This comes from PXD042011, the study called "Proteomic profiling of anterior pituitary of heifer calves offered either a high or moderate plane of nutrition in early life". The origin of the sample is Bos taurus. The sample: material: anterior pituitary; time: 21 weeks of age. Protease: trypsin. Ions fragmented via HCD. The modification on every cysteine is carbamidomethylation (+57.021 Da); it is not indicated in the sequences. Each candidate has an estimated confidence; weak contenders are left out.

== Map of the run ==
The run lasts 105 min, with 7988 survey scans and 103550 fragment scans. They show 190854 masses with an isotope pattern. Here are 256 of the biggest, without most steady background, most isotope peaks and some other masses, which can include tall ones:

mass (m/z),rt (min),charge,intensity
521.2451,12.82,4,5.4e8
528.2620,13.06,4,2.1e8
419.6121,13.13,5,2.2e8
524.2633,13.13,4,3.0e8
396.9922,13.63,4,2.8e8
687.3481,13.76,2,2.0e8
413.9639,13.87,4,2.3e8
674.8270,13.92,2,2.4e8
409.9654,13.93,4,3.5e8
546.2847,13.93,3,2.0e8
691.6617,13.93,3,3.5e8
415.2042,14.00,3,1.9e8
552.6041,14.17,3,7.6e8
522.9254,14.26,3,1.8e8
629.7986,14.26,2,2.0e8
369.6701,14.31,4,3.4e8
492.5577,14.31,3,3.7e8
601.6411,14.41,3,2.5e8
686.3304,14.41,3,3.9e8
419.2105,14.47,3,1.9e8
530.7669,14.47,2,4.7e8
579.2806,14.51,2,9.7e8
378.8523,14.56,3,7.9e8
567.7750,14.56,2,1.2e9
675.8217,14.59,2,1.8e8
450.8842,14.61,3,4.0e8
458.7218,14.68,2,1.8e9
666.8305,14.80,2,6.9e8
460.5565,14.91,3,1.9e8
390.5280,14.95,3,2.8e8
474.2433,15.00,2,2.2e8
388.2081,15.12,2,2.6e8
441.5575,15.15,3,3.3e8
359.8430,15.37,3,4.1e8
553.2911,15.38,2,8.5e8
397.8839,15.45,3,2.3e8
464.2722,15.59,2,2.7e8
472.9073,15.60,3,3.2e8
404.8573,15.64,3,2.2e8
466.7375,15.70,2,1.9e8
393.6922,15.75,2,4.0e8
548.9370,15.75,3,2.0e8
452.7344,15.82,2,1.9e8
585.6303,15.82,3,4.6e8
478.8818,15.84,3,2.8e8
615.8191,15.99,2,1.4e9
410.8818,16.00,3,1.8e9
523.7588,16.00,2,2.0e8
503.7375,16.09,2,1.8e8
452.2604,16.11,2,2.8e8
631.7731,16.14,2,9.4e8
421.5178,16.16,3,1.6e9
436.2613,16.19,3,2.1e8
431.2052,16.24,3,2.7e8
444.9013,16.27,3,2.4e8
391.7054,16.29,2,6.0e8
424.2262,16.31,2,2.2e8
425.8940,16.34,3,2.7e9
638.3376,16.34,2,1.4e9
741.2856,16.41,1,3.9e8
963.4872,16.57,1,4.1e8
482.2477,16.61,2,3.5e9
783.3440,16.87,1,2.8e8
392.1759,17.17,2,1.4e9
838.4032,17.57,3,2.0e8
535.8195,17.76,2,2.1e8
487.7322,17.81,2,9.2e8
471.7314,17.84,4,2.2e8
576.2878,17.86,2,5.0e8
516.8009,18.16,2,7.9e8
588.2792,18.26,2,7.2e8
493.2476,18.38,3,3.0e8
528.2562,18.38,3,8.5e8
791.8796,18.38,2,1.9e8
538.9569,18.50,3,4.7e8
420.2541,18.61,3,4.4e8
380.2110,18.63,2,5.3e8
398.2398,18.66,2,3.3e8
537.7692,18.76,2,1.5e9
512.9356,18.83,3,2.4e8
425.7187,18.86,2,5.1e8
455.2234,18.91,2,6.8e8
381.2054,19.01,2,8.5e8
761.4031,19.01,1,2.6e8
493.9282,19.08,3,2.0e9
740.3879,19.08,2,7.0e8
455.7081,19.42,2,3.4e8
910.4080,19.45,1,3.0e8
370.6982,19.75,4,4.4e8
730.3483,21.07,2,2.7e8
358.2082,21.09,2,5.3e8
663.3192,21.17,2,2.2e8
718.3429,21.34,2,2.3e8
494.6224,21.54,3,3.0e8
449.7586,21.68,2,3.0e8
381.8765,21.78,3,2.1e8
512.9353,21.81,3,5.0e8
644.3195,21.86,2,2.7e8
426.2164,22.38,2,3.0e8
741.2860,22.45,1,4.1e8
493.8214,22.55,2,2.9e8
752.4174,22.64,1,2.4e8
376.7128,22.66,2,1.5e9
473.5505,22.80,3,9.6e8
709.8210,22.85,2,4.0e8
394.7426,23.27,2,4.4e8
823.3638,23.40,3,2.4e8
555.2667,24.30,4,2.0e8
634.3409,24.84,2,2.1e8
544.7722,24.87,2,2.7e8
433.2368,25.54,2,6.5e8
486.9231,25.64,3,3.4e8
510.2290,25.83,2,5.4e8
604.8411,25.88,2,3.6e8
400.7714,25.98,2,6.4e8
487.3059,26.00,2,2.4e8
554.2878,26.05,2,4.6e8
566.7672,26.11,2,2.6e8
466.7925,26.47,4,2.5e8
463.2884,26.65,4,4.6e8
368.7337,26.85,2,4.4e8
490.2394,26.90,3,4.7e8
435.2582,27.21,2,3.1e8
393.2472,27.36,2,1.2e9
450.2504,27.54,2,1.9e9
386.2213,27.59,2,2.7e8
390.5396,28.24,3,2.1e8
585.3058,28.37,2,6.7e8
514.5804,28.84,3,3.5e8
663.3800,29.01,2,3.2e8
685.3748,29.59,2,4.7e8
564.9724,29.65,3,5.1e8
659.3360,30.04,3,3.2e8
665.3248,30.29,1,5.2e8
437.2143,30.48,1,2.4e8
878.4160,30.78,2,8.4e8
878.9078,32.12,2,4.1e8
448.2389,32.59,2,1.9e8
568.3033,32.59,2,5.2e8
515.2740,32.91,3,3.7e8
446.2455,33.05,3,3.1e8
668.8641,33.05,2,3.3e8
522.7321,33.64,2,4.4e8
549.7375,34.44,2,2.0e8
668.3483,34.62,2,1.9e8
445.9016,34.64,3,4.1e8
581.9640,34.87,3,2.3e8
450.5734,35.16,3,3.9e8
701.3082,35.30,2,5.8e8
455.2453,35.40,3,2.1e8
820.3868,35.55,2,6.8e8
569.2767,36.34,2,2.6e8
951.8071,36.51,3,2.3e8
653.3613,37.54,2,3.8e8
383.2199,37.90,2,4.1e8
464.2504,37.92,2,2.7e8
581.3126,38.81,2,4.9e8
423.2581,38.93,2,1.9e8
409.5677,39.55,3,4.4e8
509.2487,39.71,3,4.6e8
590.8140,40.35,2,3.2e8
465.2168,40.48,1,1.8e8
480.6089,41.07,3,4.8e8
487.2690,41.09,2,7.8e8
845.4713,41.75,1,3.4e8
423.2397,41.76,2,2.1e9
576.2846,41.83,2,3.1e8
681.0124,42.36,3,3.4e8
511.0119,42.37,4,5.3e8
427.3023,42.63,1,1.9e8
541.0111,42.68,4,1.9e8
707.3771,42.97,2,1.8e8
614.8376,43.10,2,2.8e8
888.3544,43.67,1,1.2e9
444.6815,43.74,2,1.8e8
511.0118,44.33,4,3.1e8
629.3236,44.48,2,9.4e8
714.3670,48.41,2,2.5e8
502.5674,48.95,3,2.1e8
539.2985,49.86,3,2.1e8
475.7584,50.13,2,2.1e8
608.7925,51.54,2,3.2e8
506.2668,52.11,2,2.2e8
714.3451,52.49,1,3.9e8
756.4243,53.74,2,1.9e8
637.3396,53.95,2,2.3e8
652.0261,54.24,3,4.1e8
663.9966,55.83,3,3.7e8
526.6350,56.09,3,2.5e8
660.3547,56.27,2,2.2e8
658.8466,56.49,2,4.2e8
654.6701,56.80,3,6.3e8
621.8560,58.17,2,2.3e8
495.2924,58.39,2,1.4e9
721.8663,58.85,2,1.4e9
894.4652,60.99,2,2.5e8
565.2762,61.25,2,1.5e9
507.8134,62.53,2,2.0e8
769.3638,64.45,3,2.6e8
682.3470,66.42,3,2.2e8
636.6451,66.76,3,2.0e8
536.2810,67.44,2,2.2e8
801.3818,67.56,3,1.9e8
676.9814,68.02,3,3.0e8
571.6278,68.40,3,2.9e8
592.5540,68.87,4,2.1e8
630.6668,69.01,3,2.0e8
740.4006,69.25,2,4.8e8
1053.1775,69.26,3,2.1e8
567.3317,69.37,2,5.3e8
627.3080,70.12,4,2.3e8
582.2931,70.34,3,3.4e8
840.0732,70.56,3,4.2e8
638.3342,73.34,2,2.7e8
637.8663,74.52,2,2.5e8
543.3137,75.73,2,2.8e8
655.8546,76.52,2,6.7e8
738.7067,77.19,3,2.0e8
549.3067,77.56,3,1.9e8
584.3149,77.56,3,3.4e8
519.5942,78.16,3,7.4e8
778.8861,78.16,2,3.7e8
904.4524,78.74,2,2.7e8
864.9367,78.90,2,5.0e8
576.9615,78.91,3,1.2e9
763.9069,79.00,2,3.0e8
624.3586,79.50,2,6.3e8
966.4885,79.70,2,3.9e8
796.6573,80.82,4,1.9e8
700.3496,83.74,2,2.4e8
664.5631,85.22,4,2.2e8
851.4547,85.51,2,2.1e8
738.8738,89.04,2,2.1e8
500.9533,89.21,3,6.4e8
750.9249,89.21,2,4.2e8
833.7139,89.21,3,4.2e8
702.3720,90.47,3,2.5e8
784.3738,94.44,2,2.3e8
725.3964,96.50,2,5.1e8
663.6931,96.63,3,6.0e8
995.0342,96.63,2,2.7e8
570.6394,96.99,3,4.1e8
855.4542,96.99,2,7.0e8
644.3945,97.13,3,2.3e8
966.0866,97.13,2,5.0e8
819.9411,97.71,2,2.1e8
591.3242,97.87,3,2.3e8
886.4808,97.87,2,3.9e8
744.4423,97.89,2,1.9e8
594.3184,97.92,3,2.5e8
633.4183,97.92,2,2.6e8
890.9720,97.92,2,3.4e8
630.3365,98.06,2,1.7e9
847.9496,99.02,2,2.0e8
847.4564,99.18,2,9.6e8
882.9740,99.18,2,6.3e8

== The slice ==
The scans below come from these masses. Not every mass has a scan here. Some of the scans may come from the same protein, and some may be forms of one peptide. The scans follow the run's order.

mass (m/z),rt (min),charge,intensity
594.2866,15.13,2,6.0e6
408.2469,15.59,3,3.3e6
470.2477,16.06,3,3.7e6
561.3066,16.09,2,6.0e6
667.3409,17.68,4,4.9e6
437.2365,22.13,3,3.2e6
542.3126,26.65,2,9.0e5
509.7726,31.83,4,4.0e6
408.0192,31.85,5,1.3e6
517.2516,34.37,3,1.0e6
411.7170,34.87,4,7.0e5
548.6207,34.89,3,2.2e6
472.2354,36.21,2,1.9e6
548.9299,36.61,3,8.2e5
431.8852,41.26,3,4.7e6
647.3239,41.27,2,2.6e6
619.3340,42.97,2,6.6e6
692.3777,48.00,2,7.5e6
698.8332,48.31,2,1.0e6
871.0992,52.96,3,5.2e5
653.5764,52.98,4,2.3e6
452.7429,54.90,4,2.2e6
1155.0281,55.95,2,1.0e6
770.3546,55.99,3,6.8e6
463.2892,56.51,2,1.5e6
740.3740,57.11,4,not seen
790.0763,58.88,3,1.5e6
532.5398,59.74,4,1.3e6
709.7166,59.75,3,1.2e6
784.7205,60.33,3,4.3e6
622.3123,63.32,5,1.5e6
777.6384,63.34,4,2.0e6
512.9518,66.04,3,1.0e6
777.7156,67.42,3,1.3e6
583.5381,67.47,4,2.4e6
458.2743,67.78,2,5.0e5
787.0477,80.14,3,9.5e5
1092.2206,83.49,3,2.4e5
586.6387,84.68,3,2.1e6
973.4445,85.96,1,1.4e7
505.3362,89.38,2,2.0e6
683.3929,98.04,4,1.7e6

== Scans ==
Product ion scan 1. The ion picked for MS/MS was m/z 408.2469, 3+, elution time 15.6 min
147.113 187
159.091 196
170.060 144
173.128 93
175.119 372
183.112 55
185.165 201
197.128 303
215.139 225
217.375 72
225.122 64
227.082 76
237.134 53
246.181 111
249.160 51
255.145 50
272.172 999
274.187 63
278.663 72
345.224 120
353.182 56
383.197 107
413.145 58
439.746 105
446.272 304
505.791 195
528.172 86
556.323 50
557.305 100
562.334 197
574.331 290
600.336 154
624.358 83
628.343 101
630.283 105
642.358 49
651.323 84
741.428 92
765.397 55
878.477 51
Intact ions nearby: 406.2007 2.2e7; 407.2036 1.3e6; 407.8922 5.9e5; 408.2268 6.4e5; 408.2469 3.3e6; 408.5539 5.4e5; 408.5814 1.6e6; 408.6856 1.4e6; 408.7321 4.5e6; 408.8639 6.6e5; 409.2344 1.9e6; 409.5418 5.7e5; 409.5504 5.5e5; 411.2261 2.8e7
Rank 1: VLSRGEVVHVK, probability 99%
Protein: inorganic diphosphatase (PPA2, A0A3Q1LXA8)
Fragment assignments: y1 = 147.113 | a2 = 185.165 | y2 = 246.181 | y9²⁺ = 505.791 | y10²⁺ = 562.334 | b6 = 642.358 | b7 = 741.428

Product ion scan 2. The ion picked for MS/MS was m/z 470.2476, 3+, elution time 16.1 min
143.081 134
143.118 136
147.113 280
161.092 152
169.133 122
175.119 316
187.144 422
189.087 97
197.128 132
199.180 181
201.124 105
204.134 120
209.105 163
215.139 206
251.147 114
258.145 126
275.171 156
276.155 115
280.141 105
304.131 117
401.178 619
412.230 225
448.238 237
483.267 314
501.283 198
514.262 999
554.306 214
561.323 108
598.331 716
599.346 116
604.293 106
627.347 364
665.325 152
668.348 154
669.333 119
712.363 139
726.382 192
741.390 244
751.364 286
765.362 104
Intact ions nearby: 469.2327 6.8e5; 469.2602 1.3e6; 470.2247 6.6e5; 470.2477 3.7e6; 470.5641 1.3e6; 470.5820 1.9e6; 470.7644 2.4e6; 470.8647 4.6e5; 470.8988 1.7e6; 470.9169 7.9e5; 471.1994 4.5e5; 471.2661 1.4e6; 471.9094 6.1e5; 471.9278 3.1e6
Rank 1: REDLLNNAAHAGK, probability 99%
Protein: 4-aminobutyrate aminotransferase, mitochondrial (ABAT, F1MFB7)
Fragment assignments: internal AA = 143.081 | y1 = 147.113 | y2 = 204.134 | internal AH = 209.105 | y3-NH3 = 258.145 | y3 = 275.171 | internal AAH = 280.141 | b3 = 401.178 | y4 = 412.230 | y9²⁺ = 448.238 | y5 = 483.267 | b4 = 514.262 | y6 = 554.306 | b5 = 627.347 | y7 = 668.348 | b6 = 741.390 | y8-NH3 = 765.362

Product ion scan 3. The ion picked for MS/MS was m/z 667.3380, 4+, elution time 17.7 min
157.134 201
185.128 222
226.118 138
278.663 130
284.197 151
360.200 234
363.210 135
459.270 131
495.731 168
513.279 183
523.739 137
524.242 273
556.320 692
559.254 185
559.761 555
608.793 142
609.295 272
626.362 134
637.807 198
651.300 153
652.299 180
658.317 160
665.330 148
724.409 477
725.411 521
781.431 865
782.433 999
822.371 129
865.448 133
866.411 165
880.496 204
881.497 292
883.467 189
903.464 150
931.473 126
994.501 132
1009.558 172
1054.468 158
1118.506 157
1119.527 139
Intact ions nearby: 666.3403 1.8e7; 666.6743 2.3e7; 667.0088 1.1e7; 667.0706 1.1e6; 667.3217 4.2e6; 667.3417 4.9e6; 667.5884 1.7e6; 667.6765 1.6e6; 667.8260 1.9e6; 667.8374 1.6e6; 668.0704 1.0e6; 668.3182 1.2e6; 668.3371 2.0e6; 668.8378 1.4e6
Rank 1: ALVAPHVNNHHNHQVDPTEPVGGAR, probability 90%
Protein: Paternally expressed 10 (PEG10, A0AAA9TQR4)
Fragment assignments: a2 = 157.134 | b2 = 185.128 | y6²⁺ = 278.663 | b3 = 284.197 | y4 = 360.200 | y5 = 459.270 | y6 = 556.320 | y9-H2O = 865.448 | y9 = 883.467

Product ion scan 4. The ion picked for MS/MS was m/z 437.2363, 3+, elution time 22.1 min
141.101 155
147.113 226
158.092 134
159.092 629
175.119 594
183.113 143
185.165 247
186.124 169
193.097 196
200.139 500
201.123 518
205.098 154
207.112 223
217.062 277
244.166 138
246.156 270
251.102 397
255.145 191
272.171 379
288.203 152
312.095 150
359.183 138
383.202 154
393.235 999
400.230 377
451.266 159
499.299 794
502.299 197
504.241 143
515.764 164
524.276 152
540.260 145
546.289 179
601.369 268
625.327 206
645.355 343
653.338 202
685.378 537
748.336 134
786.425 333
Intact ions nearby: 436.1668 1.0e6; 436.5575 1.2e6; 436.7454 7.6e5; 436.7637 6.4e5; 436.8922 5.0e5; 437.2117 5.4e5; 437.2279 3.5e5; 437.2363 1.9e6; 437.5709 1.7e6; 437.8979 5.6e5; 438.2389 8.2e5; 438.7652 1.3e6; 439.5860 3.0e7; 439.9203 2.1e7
Rank 1: RVHMTWVQPR, probability 99%
Protein: 26S proteasome non-ATPase regulatory subunit 13 (PSMD13, Q5E964)
Fragment assignments: y1-NH3 = 158.092 | imm W = 159.092 | y1 = 175.119 | y2-NH3 = 255.145 | y2 = 272.171 | y3-NH3 = 383.202 | b3 = 393.235 | y3 = 400.230 | y4 = 499.299 | b4 = 524.276 | b5 = 625.327 | y5 = 685.378 | y6 = 786.425

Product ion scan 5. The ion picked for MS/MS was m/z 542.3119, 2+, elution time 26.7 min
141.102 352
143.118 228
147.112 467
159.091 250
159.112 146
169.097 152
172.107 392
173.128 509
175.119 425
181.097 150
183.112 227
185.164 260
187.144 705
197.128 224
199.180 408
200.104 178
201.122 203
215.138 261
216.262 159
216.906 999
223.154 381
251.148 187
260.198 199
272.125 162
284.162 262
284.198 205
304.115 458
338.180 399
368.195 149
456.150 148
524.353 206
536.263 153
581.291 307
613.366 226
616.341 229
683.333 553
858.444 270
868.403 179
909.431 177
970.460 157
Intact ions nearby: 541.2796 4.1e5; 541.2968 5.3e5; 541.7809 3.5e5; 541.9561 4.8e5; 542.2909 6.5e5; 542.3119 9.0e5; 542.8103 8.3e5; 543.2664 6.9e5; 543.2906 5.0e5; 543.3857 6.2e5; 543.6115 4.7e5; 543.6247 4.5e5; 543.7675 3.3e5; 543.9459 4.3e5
Rank 1: unassigned

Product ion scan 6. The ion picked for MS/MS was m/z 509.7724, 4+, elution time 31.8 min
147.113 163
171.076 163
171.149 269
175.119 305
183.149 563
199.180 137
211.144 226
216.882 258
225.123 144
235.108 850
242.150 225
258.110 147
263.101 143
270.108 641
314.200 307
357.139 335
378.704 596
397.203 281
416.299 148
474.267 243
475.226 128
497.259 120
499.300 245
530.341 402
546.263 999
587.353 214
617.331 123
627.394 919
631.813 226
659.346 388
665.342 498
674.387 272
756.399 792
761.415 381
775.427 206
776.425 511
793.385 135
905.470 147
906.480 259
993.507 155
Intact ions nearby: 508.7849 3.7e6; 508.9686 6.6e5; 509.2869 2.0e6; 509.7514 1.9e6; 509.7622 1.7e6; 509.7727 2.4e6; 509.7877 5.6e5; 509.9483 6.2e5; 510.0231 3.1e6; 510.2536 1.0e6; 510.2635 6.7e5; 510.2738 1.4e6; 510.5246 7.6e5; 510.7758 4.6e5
Rank 1: IEREHQISPGDFPNLRK, probability 99%
Protein: EH domain-containing protein 1 (EHD1, Q5E9R3)
Fragment assignments: y1 = 147.113 | b2-H2O = 225.123 | internal PGD = 270.108 | y5²⁺ = 314.200 | internal SPGD = 357.139 | b6²⁺ = 397.203 | y3 = 416.299 | b8²⁺ = 497.259 | y4 = 530.341 | y5 = 627.394 | b11²⁺ = 631.813 | b5 = 665.342 | b6 = 793.385 | b7 = 906.480 | b8 = 993.507

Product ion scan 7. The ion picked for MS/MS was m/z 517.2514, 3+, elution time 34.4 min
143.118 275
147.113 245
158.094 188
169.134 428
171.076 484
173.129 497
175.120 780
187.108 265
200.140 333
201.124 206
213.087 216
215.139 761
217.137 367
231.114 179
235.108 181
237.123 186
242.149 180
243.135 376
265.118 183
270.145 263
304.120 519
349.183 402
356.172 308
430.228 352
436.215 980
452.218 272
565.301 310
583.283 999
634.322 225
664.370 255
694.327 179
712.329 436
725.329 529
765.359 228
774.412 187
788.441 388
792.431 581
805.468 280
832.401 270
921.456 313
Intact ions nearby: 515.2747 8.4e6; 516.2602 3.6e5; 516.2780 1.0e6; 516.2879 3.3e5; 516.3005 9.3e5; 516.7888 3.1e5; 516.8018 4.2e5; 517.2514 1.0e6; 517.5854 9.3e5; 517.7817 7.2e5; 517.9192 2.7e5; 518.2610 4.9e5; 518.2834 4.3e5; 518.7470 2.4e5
Rank 1: AFHPAGSGLEFSSSR, probability 99%
Protein: Activating signal cointegrator 1 (TRIP4, Q2KIC4)
Fragment assignments: y1-NH3 = 158.094 | y1 = 175.120 | y3 = 349.183 | b3 = 356.172 | y4 = 436.215 | y5 = 583.283 | y6 = 712.329 | b8 = 725.329

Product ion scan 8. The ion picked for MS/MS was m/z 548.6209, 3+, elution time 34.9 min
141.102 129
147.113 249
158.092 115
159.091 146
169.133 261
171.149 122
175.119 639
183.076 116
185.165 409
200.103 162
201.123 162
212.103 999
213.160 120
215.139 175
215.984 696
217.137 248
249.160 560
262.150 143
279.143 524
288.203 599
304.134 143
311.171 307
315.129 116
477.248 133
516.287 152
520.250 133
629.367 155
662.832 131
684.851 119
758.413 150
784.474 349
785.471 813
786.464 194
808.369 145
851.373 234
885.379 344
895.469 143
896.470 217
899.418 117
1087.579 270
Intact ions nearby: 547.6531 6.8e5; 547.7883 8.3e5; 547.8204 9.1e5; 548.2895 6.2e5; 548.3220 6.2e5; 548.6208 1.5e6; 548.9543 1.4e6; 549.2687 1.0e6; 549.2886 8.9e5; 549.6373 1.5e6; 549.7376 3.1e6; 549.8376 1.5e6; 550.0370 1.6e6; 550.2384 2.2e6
Rank 1: RREDLSEEINNLR, probability 99%
Protein: Paternally expressed 10 (PEG10, A0AAA9TQR4)
Fragment assignments: y1-NH3 = 158.092 | y1 = 175.119 | b4²⁺ = 279.143 | y2 = 288.203 | y4 = 516.287 | y5 = 629.367 | y6 = 758.413 | y9 = 1087.579

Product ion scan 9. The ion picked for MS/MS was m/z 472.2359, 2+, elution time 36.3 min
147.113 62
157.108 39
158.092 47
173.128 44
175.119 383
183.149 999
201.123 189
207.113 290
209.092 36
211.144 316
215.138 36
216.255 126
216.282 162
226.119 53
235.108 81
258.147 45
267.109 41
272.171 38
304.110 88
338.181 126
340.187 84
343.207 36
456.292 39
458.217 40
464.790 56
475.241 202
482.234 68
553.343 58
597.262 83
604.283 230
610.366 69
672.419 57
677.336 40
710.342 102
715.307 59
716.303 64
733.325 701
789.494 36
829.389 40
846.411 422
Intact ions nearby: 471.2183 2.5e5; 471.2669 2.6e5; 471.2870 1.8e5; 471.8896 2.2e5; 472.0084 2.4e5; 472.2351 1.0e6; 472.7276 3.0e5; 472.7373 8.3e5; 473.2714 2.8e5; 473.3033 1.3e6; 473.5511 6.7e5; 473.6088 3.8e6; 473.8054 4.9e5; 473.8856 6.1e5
Rank 1: PLEEHYR, probability 99%
Protein: EH domain-containing protein 1 (EHD1, Q5E9R3)
Fragment assignments: y1-H2O = 157.108 | y1-NH3 = 158.092 | y1 = 175.119 | a2 = 183.149 | b2 = 211.144 | internal EH = 267.109 | y2 = 338.181 | b3 = 340.187 | y3-NH3 = 458.217 | y3 = 475.241 | y4 = 604.283 | y5-NH3 = 716.303 | y5 = 733.325 | y6-NH3 = 829.389 | y6 = 846.411

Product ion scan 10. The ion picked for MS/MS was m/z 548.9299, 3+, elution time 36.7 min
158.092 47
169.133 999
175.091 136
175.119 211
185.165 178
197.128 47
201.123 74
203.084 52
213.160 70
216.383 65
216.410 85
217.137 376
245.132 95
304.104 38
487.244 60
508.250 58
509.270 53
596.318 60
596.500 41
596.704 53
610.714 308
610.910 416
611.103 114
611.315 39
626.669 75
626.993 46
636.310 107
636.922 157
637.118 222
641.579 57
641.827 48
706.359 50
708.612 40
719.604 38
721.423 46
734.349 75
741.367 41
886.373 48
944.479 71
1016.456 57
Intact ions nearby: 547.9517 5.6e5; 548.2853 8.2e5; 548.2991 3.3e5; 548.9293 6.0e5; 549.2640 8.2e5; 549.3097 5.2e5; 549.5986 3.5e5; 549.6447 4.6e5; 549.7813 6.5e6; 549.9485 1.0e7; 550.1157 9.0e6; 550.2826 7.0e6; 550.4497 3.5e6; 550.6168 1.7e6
Rank 1: IVEDEDPLAEYHSK, probability 60%
Protein: Activating signal cointegrator 1 (TRIP4, Q2KIC4), if the peptide is right
Fragment assignments: a2 = 185.165 | b2 = 213.160 | y6 = 734.349 | y8 = 944.479

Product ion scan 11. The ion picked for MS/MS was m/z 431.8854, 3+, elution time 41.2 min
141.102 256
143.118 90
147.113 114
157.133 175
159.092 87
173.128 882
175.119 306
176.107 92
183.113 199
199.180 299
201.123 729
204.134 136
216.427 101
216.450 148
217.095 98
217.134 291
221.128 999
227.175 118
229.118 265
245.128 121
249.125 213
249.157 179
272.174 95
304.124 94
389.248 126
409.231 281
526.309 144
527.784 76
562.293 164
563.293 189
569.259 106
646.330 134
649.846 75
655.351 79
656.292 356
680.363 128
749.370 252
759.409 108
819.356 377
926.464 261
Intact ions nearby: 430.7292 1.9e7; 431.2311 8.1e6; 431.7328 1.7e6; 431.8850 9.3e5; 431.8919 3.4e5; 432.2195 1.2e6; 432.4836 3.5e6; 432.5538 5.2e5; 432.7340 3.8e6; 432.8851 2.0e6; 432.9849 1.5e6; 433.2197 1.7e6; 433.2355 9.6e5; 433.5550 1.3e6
Rank 1: TFLLYSCPHR, probability 99%
Protein: IgG receptor FcRn large subunit p51 (FCGRT, F6R592)
Fragment assignments: y1 = 175.119 | a2 = 221.128 | b2 = 249.125 | y3 = 409.231 | y4 = 569.259 | y5 = 656.292 | y6 = 819.356

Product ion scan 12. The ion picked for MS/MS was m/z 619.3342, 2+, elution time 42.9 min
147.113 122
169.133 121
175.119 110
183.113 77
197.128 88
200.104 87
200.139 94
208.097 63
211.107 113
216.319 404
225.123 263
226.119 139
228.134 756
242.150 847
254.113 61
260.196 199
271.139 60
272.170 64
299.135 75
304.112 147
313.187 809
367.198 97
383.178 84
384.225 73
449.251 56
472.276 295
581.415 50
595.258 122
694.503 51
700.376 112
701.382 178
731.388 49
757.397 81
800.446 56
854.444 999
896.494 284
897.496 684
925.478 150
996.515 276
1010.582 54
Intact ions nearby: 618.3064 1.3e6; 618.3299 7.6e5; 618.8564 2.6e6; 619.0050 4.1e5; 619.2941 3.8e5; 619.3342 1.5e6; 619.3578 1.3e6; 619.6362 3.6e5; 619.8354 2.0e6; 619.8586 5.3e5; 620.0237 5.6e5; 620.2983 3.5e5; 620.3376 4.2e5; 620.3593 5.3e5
Rank 1: LQAAPGPMPDLK, probability 99%
Protein: Microtubule-associated protein tau (MAPT, P29172)
Fragment assignments: y1 = 147.113 | internal QA = 200.104 | b2-NH3 = 225.123 | internal APG = 226.119 | b2 = 242.150 | y2 = 260.196 | internal QAA = 271.139 | b3 = 313.187 | b4-NH3 = 367.198 | b4 = 384.225 | y4 = 472.276 | internal PGPMPD = 595.258 | y6 = 700.376 | y7 = 757.397 | y8 = 854.444 | y9 = 925.478 | y10 = 996.515

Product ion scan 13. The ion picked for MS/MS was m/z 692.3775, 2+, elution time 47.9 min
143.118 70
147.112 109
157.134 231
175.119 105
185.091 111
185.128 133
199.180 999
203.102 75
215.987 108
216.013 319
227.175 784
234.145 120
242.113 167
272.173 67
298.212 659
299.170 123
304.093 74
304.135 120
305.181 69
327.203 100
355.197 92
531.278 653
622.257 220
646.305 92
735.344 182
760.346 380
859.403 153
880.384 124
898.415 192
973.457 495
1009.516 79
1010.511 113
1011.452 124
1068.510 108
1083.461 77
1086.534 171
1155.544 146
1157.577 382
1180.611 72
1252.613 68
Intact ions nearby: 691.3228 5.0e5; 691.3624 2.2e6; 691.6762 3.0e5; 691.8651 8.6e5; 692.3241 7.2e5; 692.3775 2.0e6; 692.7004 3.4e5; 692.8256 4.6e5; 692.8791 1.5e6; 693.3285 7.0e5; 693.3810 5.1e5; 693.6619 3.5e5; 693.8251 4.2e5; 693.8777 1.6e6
Rank 1: LIAINVNDPEASK, probability 99%
Protein: inorganic diphosphatase (PPA2, A0A3Q1LXA8)
Fragment assignments: y1 = 147.112 | internal IA-CO = 157.134 | internal IA = 185.128 | a2 = 199.180 | b2 = 227.175 | y2 = 234.145 | b3 = 298.212 | internal AIN = 299.170 | y3 = 305.181 | internal INV = 327.203 | y5 = 531.278 | y6 = 646.305 | y7 = 760.346 | y9 = 973.457 | y10 = 1086.534 | y11 = 1157.577

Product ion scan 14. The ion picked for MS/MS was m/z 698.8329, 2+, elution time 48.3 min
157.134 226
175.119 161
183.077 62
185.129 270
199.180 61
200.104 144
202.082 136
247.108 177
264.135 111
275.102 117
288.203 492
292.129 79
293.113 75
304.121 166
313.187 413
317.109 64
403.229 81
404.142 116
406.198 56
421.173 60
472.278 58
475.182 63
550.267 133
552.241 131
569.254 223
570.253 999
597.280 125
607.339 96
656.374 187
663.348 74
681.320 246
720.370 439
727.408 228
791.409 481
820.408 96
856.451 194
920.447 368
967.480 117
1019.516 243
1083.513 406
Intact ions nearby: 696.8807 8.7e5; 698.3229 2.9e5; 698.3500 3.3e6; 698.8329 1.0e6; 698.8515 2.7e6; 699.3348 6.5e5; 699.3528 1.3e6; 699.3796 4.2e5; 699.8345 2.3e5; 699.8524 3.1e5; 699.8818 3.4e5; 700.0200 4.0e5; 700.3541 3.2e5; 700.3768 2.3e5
Rank 1: NSDLFSSSSPLDK, probability 90%
Protein: WASH complex subunit 2A (WASHC2A, F1MTG3)
Fragment assignments: b2 = 202.082 | b3 = 317.109 | y4 = 472.278 | y8 = 820.408 | y9 = 967.480
Likely also present: LAQYEAGLM[Oxidation]DLR (2+, m/z 698.35): y1 = 175.119 | b2 = 185.129 | y2 = 288.203 | b3 = 313.187 | y3 = 403.229 | y4 = 550.267 | y5 = 663.348 | y6 = 720.370 | y7 = 791.409 | y8 = 920.447 | y9 = 1083.513

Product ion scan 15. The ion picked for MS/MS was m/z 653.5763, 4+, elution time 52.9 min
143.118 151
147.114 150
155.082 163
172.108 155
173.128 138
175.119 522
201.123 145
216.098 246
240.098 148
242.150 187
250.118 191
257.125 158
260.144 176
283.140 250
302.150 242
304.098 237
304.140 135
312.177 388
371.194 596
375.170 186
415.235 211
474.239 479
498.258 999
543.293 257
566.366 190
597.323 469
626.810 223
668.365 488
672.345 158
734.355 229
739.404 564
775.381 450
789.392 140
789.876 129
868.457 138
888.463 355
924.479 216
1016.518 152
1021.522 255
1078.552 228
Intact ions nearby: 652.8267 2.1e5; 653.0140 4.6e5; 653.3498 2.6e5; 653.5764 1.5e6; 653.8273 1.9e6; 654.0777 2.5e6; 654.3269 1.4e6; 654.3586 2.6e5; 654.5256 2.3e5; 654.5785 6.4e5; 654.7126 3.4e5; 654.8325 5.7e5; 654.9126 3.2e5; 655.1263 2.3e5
Rank 1: MKDVPGFLQQSQSSGPGQAAVWHR, probability 99%
Protein: 26S proteasome non-ATPase regulatory subunit 13 (PSMD13, Q5E964)
Fragment assignments: internal PG = 155.082 | y1 = 175.119 | internal QS = 216.098 | internal LQ = 242.150 | internal QQ = 257.125 | b2 = 260.144 | internal PGQ = 283.140 | internal PGF = 302.150 | y2 = 312.177 | b3 = 375.170 | internal PGFL = 415.235 | b4 = 474.239 | y3 = 498.258 | internal PGFLQ = 543.293 | y4 = 597.323 | y12²⁺ = 626.810 | y5 = 668.365 | y14²⁺ = 734.355 | y6 = 739.404 | b7 = 775.381 | y15-H2O²⁺ = 789.392 | y15-NH3²⁺ = 789.876 | b8 = 888.463 | y8 = 924.479 | b9 = 1016.518 | y9 = 1021.522 | y10 = 1078.552

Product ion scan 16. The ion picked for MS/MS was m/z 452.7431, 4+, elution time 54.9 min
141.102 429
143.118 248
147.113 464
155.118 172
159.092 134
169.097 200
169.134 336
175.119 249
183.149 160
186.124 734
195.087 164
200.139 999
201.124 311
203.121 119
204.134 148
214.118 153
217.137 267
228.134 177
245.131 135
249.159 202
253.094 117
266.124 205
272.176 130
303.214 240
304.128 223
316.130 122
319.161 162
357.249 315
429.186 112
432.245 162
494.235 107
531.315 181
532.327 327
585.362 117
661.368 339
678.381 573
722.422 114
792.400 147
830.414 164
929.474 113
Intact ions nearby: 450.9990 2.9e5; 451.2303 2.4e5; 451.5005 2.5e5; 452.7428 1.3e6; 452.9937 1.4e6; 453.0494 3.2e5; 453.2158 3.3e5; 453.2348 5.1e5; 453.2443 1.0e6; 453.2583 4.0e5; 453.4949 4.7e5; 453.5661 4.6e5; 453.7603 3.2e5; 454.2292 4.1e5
Rank 1: NVAGHYISPFHDIPLK, probability 90%
Protein: inorganic diphosphatase (PPA2, A0A3Q1LXA8)
Fragment assignments: y1 = 147.113 | a2 = 186.124 | b2 = 214.118 | y3 = 357.249 | y5 = 585.362 | y6 = 722.422

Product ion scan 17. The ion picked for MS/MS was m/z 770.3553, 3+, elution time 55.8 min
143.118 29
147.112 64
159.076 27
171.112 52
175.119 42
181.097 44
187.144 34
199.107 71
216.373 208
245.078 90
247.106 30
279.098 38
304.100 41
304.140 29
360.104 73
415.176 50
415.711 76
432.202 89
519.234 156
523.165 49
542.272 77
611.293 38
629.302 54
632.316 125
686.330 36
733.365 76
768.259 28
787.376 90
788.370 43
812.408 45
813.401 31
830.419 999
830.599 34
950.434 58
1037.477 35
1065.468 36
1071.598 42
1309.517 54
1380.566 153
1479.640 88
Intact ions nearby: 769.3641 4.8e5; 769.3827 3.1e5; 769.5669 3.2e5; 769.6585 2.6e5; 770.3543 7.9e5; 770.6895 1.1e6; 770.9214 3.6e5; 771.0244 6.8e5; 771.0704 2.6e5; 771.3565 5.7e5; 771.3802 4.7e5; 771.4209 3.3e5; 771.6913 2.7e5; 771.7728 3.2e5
Rank 1: HFSGLSGTYDEDAVPTLSPCR, probability 99%
Protein: Cytochrome b-c1 complex subunit 1, mitochondrial (UQCRC1, P31800)
Fragment assignments: internal GL-CO = 143.118 | internal GT = 159.076 | internal GL = 171.112 | y1 = 175.119 | internal PT-H2O = 181.097 | internal PT = 199.107 | internal DE = 245.078 | internal YD = 279.098 | internal DED = 360.104 | y3-NH3 = 415.176 | y7²⁺ = 415.711 | y3 = 432.202 | y4 = 519.234 | internal YDED = 523.165 | b5 = 542.272 | b6-H2O = 611.293 | b6 = 629.302 | y5 = 632.316 | b7 = 686.330 | y6 = 733.365 | b8 = 787.376 | y7-H2O = 812.408 | y7-NH3 = 813.401 | y7 = 830.419 | b9 = 950.434 | b10 = 1065.468 | b12 = 1309.517 | b13 = 1380.566 | b14 = 1479.640

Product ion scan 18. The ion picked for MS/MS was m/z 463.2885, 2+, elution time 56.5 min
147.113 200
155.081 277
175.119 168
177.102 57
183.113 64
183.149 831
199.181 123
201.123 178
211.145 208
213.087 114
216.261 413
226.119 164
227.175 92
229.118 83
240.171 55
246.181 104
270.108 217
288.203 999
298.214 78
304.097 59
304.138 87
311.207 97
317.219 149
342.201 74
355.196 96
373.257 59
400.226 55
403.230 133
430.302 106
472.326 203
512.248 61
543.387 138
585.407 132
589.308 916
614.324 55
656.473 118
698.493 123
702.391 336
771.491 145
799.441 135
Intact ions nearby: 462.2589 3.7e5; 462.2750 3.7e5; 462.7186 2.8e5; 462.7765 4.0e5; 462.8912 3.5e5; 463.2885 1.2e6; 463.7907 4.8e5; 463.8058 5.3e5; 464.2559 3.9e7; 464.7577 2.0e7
Rank 1: GPDLLIAVK, probability 99%
Protein: UDP-GlcNAc:betaGal beta-1,3-N-acetylglucosaminyltransferase 9 (B3GNT9, Q17QZ8)
Fragment assignments: y1 = 147.113 | b2 = 155.081 | y2 = 246.181 | b3 = 270.108 | y3 = 317.219 | y4 = 430.302 | y5 = 543.387 | y6 = 656.473 | y7 = 771.491
Likely also present: AGPIWDLR (2+, m/z 464.26): y1 = 175.119 | b3 = 226.119 | y2 = 288.203 | y3 = 403.230 | y4 = 589.308 | y5 = 702.391 | y6 = 799.441

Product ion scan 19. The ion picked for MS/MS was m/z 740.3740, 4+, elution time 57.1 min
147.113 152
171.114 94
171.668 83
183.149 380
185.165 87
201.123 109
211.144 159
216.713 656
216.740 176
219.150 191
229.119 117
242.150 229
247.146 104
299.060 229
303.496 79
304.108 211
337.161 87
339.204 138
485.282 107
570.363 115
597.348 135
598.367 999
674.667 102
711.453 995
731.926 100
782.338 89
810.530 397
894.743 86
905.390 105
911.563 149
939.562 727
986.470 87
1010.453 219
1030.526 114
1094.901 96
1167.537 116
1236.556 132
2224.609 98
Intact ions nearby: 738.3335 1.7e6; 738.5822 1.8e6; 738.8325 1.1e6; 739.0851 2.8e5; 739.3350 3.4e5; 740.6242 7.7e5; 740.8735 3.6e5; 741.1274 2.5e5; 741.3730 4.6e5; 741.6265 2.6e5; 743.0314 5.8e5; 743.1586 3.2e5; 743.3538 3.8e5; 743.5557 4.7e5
Rank 1: RTVAGIIVEPIQSEGGDNHASDDFFRK, probability 90%
Protein: 4-aminobutyrate aminotransferase, mitochondrial (ABAT, F1MFB7)
Fragment assignments: y1 = 147.113 | internal VA = 171.114 | internal PI-CO = 183.149 | internal TV = 201.123 | internal PI = 211.144 | internal VE = 229.119 | internal IQ = 242.150 | internal PIQ = 339.204 | b5 = 485.282 | y4 = 597.348 | b6 = 598.367 | b7 = 711.453 | b8 = 810.530 | y16²⁺ = 905.390 | a9 = 911.563 | b9 = 939.562 | y18²⁺ = 1010.453 | y10 = 1236.556

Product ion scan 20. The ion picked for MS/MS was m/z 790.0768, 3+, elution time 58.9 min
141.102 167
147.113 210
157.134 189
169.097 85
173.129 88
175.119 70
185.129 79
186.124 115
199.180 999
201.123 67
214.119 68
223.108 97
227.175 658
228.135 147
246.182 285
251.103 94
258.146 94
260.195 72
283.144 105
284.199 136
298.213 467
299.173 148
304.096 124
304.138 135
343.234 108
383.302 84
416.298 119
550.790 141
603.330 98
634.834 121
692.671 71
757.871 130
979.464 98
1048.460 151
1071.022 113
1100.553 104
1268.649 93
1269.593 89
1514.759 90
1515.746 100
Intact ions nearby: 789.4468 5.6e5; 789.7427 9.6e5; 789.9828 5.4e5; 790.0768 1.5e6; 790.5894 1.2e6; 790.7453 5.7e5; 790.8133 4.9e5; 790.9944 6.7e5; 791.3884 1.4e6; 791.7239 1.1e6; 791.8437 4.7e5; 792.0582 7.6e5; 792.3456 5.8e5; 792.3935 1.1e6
Rank 1: LIAINVNDPEASKFHDIEDVK as its M+1 isotope, probability 80%
Protein: inorganic diphosphatase (PPA2, A0A3Q1LXA8), if the peptide is right
Fragment assignments: y1 = 147.113 | internal IA-CO = 157.134 | internal IA = 185.129 | internal NV-CO = 186.124 | a2 = 199.180 | internal NV = 214.119 | b2 = 227.175 | internal IN = 228.135 | y2 = 246.182 | b3 = 298.213 | internal AIN = 299.173 | y5 = 603.330 | y13²⁺ = 757.871 | y19²⁺ = 1071.022 | y13 = 1514.759

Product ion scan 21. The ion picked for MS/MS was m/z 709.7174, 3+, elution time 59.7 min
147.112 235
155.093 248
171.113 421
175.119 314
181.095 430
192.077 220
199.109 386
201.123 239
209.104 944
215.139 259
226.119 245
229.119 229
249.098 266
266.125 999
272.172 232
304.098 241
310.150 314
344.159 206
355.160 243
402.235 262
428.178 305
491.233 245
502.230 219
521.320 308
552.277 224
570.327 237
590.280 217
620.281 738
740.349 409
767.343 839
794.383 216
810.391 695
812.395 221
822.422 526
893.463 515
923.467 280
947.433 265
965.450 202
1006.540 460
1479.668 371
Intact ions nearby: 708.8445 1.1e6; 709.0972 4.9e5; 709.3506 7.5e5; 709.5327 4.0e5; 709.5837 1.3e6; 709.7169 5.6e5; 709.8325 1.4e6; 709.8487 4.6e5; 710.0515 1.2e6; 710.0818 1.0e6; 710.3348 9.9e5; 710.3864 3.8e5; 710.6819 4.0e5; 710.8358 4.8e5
Rank 1: AHTLEPYPLVIAGEHNIPR, probability 99%
Protein: Gamma-glutamylaminecyclotransferase (GGACT, Q0VFX9)
Fragment assignments: y1 = 175.119 | b2 = 209.104 | y2 = 272.172 | b3 = 310.150 | b5 = 552.277 | internal PYPLV = 570.327 | b7-H2O = 794.383 | b7 = 812.395 | y7 = 822.422 | y8 = 893.463 | y9 = 1006.540
Likely also present: HQPQEFPTYVEPTNDEICEAFRK (4+, m/z 709.58): y1 = 147.112 | b2 = 266.125 | b4 = 491.233 | y4 = 521.320 | b5 = 620.281 | b6 = 767.343 | y6 = 810.391 | b8 = 965.450

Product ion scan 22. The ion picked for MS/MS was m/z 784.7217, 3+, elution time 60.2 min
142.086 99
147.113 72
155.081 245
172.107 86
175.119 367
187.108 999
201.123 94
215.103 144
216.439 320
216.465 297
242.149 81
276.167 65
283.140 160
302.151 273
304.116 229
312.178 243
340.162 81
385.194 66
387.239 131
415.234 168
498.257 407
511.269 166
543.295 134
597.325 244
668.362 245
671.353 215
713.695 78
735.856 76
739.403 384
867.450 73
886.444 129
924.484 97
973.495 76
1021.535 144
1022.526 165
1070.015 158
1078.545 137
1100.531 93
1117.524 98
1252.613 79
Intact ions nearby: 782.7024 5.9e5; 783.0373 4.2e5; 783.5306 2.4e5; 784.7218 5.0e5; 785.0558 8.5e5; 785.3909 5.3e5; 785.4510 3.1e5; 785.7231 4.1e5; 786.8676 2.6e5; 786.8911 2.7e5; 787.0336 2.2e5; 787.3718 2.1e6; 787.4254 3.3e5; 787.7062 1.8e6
Compared with scan 15, this peptide measures about 259.13 Da lighter. The peaks in common include that scan's y2, y3, y4, y5, y6, y8, y9 and y10. Moved by the same mass: scan 15's b4 to 215.103 (b2 here).
Rank 1: DVPGFLQQSQSSGPGQAAVWHR, probability 99%
Protein: 26S proteasome non-ATPase regulatory subunit 13 (PSMD13, Q5E964)
Fragment assignments: internal PG = 155.081 | y1 = 175.119 | a2 = 187.108 | b2 = 215.103 | internal LQ = 242.149 | internal PGQ = 283.140 | internal PGF = 302.151 | y2 = 312.178 | internal GPGQ = 340.162 | internal PGFL = 415.234 | y3 = 498.257 | y9²⁺ = 511.269 | internal PGFLQ = 543.295 | y4 = 597.325 | y5 = 668.362 | internal PGFLQQ = 671.353 | y6 = 739.403 | y7 = 867.450 | y8 = 924.484 | y9 = 1021.535 | y10 = 1078.545 | b10 = 1100.531 | y12 = 1252.613

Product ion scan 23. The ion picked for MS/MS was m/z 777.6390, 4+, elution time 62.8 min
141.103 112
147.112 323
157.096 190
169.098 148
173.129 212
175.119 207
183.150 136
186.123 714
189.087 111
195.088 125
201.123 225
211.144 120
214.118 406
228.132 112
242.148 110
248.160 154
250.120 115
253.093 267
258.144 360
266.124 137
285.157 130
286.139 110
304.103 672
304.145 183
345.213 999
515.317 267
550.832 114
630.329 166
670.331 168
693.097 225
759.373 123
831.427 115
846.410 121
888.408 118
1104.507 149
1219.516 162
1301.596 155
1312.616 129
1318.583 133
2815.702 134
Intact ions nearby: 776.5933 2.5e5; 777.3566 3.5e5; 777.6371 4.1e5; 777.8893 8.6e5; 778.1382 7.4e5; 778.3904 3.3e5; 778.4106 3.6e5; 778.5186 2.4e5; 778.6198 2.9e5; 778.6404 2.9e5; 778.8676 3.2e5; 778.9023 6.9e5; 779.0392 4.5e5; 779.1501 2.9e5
Rank 1: NVAGHYISPFHDIPLKVDSEEEN[Deamidated]GIPTK, probability 85%
Protein: inorganic diphosphatase (PPA2, A0A3Q1LXA8)
Fragment assignments: y1 = 147.112 | internal IS-CO = 173.129 | internal IP-CO = 183.150 | a2 = 186.123 | internal GH = 195.088 | internal IS = 201.123 | internal IP = 211.144 | b2 = 214.118 | internal VAG = 228.132 | y2 = 248.160 | internal HD = 253.093 | internal AGH = 266.124 | b3 = 285.157 | internal N[Deamidated]GI = 286.139 | y3 = 345.213 | y5 = 515.317 | b17³⁺ = 630.329 | b15²⁺ = 831.427 | y10 = 1104.507 | y11 = 1219.516 | y12-NH3 = 1301.596 | y12 = 1318.583

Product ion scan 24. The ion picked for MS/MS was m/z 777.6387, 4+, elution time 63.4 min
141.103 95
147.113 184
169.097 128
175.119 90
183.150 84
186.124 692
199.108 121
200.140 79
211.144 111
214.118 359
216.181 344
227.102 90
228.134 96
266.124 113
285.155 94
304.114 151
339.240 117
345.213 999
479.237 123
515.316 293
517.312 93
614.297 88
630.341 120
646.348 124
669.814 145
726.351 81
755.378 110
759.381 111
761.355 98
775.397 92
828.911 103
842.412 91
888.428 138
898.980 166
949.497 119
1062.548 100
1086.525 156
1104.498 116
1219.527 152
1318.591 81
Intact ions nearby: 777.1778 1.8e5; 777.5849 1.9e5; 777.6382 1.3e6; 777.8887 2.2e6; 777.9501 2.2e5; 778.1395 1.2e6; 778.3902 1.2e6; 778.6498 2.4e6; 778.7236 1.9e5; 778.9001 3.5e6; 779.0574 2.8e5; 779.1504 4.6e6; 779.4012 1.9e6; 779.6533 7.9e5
The same precursor as scan 23. Recurring here: scan 23's b2, b3, y1, y3, y5, y10, y11 and y12.
Rank 1: NVAGHYISPFHDIPLKVDSEEEN[Deamidated]GIPTK, probability 99%
Protein: inorganic diphosphatase (PPA2, A0A3Q1LXA8)
Fragment assignments: y1 = 147.113 | internal IP-CO = 183.150 | a2 = 186.124 | internal PT = 199.108 | internal IP = 211.144 | b2 = 214.118 | internal VAG = 228.134 | internal AGH = 266.124 | b3 = 285.155 | internal PLK = 339.240 | y3 = 345.213 | b5 = 479.237 | y5 = 515.316 | y6 = 630.341 | b12²⁺ = 669.814 | b13²⁺ = 726.351 | b7 = 755.378 | y7 = 759.381 | y15²⁺ = 828.911 | b8 = 842.412 | y8 = 888.428 | b10 = 1086.525 | y10 = 1104.498 | y11 = 1219.527 | y12 = 1318.591

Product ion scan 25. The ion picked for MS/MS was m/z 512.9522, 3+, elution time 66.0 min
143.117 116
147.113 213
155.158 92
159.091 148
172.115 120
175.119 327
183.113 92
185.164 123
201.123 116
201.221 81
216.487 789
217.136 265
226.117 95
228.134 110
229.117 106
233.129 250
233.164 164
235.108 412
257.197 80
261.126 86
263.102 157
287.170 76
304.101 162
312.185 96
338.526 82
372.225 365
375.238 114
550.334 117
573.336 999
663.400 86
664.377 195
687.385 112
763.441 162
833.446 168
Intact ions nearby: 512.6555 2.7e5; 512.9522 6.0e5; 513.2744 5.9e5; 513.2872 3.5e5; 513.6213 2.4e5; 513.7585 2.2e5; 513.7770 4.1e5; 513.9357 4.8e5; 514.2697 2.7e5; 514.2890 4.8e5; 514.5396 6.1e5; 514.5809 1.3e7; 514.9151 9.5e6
Rank 1: FKVDLTPYPTISR, probability 90%
Protein: maleylacetoacetate isomerase (GSTZ1, A0A3Q1MF01)
Fragment assignments: y1 = 175.119 | y5²⁺ = 287.170 | b3 = 375.238 | y5 = 573.336 | y7 = 833.446

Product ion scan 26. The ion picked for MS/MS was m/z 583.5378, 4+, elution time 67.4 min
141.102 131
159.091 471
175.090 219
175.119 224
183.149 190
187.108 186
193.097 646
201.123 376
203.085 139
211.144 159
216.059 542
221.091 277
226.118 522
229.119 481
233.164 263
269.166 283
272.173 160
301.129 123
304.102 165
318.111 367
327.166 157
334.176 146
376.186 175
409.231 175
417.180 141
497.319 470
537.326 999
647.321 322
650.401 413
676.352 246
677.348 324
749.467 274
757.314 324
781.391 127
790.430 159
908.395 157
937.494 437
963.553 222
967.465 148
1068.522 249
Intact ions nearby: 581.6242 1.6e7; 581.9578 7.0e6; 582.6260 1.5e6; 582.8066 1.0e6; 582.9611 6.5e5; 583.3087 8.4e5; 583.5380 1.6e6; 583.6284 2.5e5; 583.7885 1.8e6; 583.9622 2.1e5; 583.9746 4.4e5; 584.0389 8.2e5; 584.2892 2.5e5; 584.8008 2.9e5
Rank 1: GYIWNYGALPQTWEDPHRK, probability 90%
Protein: inorganic diphosphatase (PPA2, A0A3Q1LXA8)
Fragment assignments: imm W = 159.091 | a2 = 193.097 | b2-H2O = 203.085 | b2 = 221.091 | y4²⁺ = 269.166 | internal PQT = 327.166 | b3 = 334.176 | y4 = 537.326 | y10²⁺ = 647.321 | internal PQTWED = 757.314 | y6 = 781.391 | b8-NH3 = 908.395 | y7 = 967.465 | y8 = 1068.522

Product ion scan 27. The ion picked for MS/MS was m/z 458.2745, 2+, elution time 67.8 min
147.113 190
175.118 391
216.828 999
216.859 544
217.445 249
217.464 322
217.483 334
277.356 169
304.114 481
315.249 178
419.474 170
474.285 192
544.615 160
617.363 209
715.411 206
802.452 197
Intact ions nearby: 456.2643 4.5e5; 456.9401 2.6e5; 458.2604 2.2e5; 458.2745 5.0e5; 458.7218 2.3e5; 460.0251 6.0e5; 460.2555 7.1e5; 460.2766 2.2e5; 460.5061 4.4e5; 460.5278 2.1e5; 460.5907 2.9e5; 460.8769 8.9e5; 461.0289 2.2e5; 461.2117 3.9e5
Rank 1: ISLQWLR, probability 40% or LSLQWLR, probability 40%
Protein: Dipeptidyl peptidase 4 (DPP4, P81425), if the peptide is right
Fragment assignments (top candidate): y1 = 175.118 | y3 = 474.285 | y5 = 715.411 | y6 = 802.452

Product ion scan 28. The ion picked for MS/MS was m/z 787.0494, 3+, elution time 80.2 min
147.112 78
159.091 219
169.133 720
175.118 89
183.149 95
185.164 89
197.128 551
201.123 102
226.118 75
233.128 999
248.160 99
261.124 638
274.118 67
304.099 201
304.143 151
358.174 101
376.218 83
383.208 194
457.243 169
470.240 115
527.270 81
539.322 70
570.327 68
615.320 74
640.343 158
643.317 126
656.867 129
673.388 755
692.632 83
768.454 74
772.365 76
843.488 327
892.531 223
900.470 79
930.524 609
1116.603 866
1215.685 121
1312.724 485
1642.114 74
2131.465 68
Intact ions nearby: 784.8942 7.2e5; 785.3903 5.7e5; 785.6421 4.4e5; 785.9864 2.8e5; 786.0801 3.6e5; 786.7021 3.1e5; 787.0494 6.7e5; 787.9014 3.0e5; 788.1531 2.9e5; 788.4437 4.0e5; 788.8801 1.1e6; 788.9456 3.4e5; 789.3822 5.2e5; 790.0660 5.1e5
Rank 1: unknown

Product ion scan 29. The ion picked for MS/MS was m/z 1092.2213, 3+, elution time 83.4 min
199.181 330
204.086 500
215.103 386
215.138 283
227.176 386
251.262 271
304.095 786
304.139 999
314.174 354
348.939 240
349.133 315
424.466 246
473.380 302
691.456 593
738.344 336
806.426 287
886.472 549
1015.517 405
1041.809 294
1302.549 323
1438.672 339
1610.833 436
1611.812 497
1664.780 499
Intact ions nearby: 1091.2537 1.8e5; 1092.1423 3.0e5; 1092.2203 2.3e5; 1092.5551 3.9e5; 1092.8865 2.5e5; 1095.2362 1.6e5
Rank 1: DVVFNYLHATAFQGTPLAQSVEGPSENVRK, probability 60%
Protein: Cytochrome b-c1 complex subunit 1, mitochondrial (UQCRC1, P31800), if the peptide is right
Fragment assignments: b2 = 215.103 | b3 = 314.174 | b6 = 738.344 | y8 = 886.472 | y9 = 1015.517 | y15 = 1610.833

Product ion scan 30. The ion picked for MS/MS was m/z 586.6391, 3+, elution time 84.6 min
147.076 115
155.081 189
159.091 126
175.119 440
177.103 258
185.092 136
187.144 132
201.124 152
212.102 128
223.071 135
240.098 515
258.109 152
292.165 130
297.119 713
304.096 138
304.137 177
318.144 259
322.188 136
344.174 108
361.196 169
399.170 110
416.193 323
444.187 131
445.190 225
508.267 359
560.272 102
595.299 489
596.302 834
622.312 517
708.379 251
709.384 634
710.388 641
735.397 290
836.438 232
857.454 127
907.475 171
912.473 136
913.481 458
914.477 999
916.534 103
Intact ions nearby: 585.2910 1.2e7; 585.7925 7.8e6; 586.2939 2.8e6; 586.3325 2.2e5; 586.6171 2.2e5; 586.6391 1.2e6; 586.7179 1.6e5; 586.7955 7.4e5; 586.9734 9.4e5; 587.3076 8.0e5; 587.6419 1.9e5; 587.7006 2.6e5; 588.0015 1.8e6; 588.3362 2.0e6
Rank 1: YKPGYLEATLNWFR, probability 99%
Protein: inorganic diphosphatase (PPA2, A0A3Q1LXA8)
Fragment assignments: imm W = 159.091 | y1 = 175.119 | b2 = 292.165 | internal PGY = 318.144 | y2 = 322.188 | y3 = 508.267 | internal PGYLE = 560.272 | y4 = 622.312 | y5 = 735.397 | y6 = 836.438 | y7 = 907.475

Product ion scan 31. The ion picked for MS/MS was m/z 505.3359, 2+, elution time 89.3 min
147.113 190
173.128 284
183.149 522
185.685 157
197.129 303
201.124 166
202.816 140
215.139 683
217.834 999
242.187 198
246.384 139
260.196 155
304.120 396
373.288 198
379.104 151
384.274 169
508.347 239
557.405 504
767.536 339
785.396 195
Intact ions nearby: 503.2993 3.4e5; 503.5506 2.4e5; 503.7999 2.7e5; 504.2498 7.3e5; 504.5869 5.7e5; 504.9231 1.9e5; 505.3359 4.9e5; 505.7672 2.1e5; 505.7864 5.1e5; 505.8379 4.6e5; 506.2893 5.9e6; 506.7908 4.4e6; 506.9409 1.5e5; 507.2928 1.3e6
Rank 1: EIPIAILLK, probability 99%
Protein: Proteasome assembly chaperone 2 (PSMG2, Q2NL24)
Fragment assignments: y1 = 147.113 | a2 = 215.139 | y2-H2O = 242.187 | y2 = 260.196 | y3 = 373.288 | y7²⁺ = 384.274 | internal PIAIL = 508.347 | y5 = 557.405 | y7 = 767.536

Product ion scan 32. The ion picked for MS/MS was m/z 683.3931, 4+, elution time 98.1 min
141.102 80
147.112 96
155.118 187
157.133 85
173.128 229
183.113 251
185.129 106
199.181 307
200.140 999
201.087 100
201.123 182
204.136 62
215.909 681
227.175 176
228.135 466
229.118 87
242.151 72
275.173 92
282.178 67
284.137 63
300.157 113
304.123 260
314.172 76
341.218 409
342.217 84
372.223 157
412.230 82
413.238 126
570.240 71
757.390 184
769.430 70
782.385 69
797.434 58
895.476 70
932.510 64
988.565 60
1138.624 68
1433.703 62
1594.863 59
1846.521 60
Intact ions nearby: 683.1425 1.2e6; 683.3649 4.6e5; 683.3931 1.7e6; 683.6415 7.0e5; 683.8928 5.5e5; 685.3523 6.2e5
Rank 1: NLLLAEVINVIKREDLLNNAAHAGK as its M+2 isotope, probability 80% or NLLLAEVIN[Deamidated]VIKREDLLNNAAHAGK as its M+1 isotope, probability 10%
Protein: 4-aminobutyrate aminotransferase, mitochondrial (ABAT, F1MFB7)
Fragment assignments (top candidate): y1 = 147.112 | a2 = 200.140 | y2 = 204.136 | b2 = 228.135 | y3 = 275.173 | internal AEV = 300.157 | internal LAE = 314.172 | b3 = 341.218 | y4 = 412.230 | internal LAEV = 413.238 | y8 = 782.385 | y9 = 895.476 | y18²⁺ = 988.565

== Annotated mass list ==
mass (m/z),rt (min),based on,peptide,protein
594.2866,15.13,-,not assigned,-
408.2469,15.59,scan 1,VLSRGEVVHVK,PPA2
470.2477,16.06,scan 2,REDLLNNAAHAGK,ABAT
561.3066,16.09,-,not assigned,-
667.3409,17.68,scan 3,ALVAPHVNNHHNHQVDPTEPVGGAR,PEG10
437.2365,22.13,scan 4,RVHMTWVQPR,PSMD13
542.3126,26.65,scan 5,not assigned,-
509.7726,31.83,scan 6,IEREHQISPGDFPNLRK,EHD1
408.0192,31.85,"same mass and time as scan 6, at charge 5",IEREHQISPGDFPNLRK,EHD1
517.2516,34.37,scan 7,AFHPAGSGLEFSSSR,TRIP4
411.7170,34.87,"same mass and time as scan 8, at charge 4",RREDLSEEINNLR,PEG10
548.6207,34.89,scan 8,RREDLSEEINNLR,PEG10
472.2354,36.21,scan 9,PLEEHYR,EHD1
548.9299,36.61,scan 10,IVEDEDPLAEYHSK (uncertain),"TRIP4, if the peptide is right"
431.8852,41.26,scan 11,TFLLYSCPHR,FCGRT
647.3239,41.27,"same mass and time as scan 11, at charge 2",TFLLYSCPHR,FCGRT
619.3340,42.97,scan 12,LQAAPGPMPDLK,MAPT
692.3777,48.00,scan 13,LIAINVNDPEASK,PPA2
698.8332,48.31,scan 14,NSDLFSSSSPLDK,WASHC2A
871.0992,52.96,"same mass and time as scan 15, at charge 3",MKDVPGFLQQSQSSGPGQAAVWHR,PSMD13
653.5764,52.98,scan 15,MKDVPGFLQQSQSSGPGQAAVWHR,PSMD13
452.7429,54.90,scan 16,NVAGHYISPFHDIPLK,PPA2
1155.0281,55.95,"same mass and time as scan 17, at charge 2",HFSGLSGTYDEDAVPTLSPCR,UQCRC1
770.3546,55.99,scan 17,HFSGLSGTYDEDAVPTLSPCR,UQCRC1
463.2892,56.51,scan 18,GPDLLIAVK,B3GNT9
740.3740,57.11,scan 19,RTVAGIIVEPIQSEGGDNHASDDFFRK,ABAT
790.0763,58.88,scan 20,LIAINVNDPEASKFHDIEDVK as its M+1 isotope (uncertain),"PPA2, if the peptide is right"
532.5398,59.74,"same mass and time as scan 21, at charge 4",AHTLEPYPLVIAGEHNIPR,GGACT
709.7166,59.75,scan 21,AHTLEPYPLVIAGEHNIPR,GGACT
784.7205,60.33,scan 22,DVPGFLQQSQSSGPGQAAVWHR,PSMD13
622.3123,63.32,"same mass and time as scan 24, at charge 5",NVAGHYISPFHDIPLKVDSEEEN[Deamidated]GIPTK,PPA2
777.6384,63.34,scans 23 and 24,NVAGHYISPFHDIPLKVDSEEEN[Deamidated]GIPTK,PPA2
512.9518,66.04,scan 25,FKVDLTPYPTISR,GSTZ1
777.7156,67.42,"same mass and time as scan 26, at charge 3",GYIWNYGALPQTWEDPHRK,PPA2
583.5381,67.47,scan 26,GYIWNYGALPQTWEDPHRK,PPA2
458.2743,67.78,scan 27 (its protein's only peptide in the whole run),ISLQWLR (only a guess),"DPP4, if the peptide is right (rests on one peptide)"
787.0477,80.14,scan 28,not assigned,-
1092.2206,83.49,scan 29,DVVFNYLHATAFQGTPLAQSVEGPSENVRK (uncertain),"UQCRC1, if the peptide is right"
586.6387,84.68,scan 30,YKPGYLEATLNWFR,PPA2
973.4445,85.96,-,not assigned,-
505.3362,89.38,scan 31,EIPIAILLK,PSMG2
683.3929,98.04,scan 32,NLLLAEVINVIKREDLLNNAAHAGK as its M+2 isotope (uncertain),ABAT

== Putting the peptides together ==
- Scans 1, 13, 16, 23, 24, 26 and 30: 6 peptides of inorganic diphosphatase (PPA2, A0A3Q1LXA8). These scans cover residues 62-89, 145-163, 185-195, 212-224 and 234-247 of its 342 residues. Scan 20 may belong here too.
- Scans 2, 19 and 32: 3 peptides of 4-aminobutyrate aminotransferase, mitochondrial (ABAT, F1MFB7). These scans cover residues 296-322 and 400-424 of its 511 residues.
- Scans 3 and 8: 2 peptides of Paternally expressed 10 (PEG10, A0AAA9TQR4). These scans cover residues 83-95 and 334-358 of its 787 residues.
- Scans 4, 15 and 22: 3 peptides of 26S proteasome non-ATPase regulatory subunit 13 (PSMD13, Q5E964). These scans cover residues 1-24 and 330-339 of its 376 residues.
- Scans 6 and 9: 2 peptides of EH domain-containing protein 1 (EHD1, Q5E9R3). These scans cover residues 35-41 and 342-358 of its 534 residues.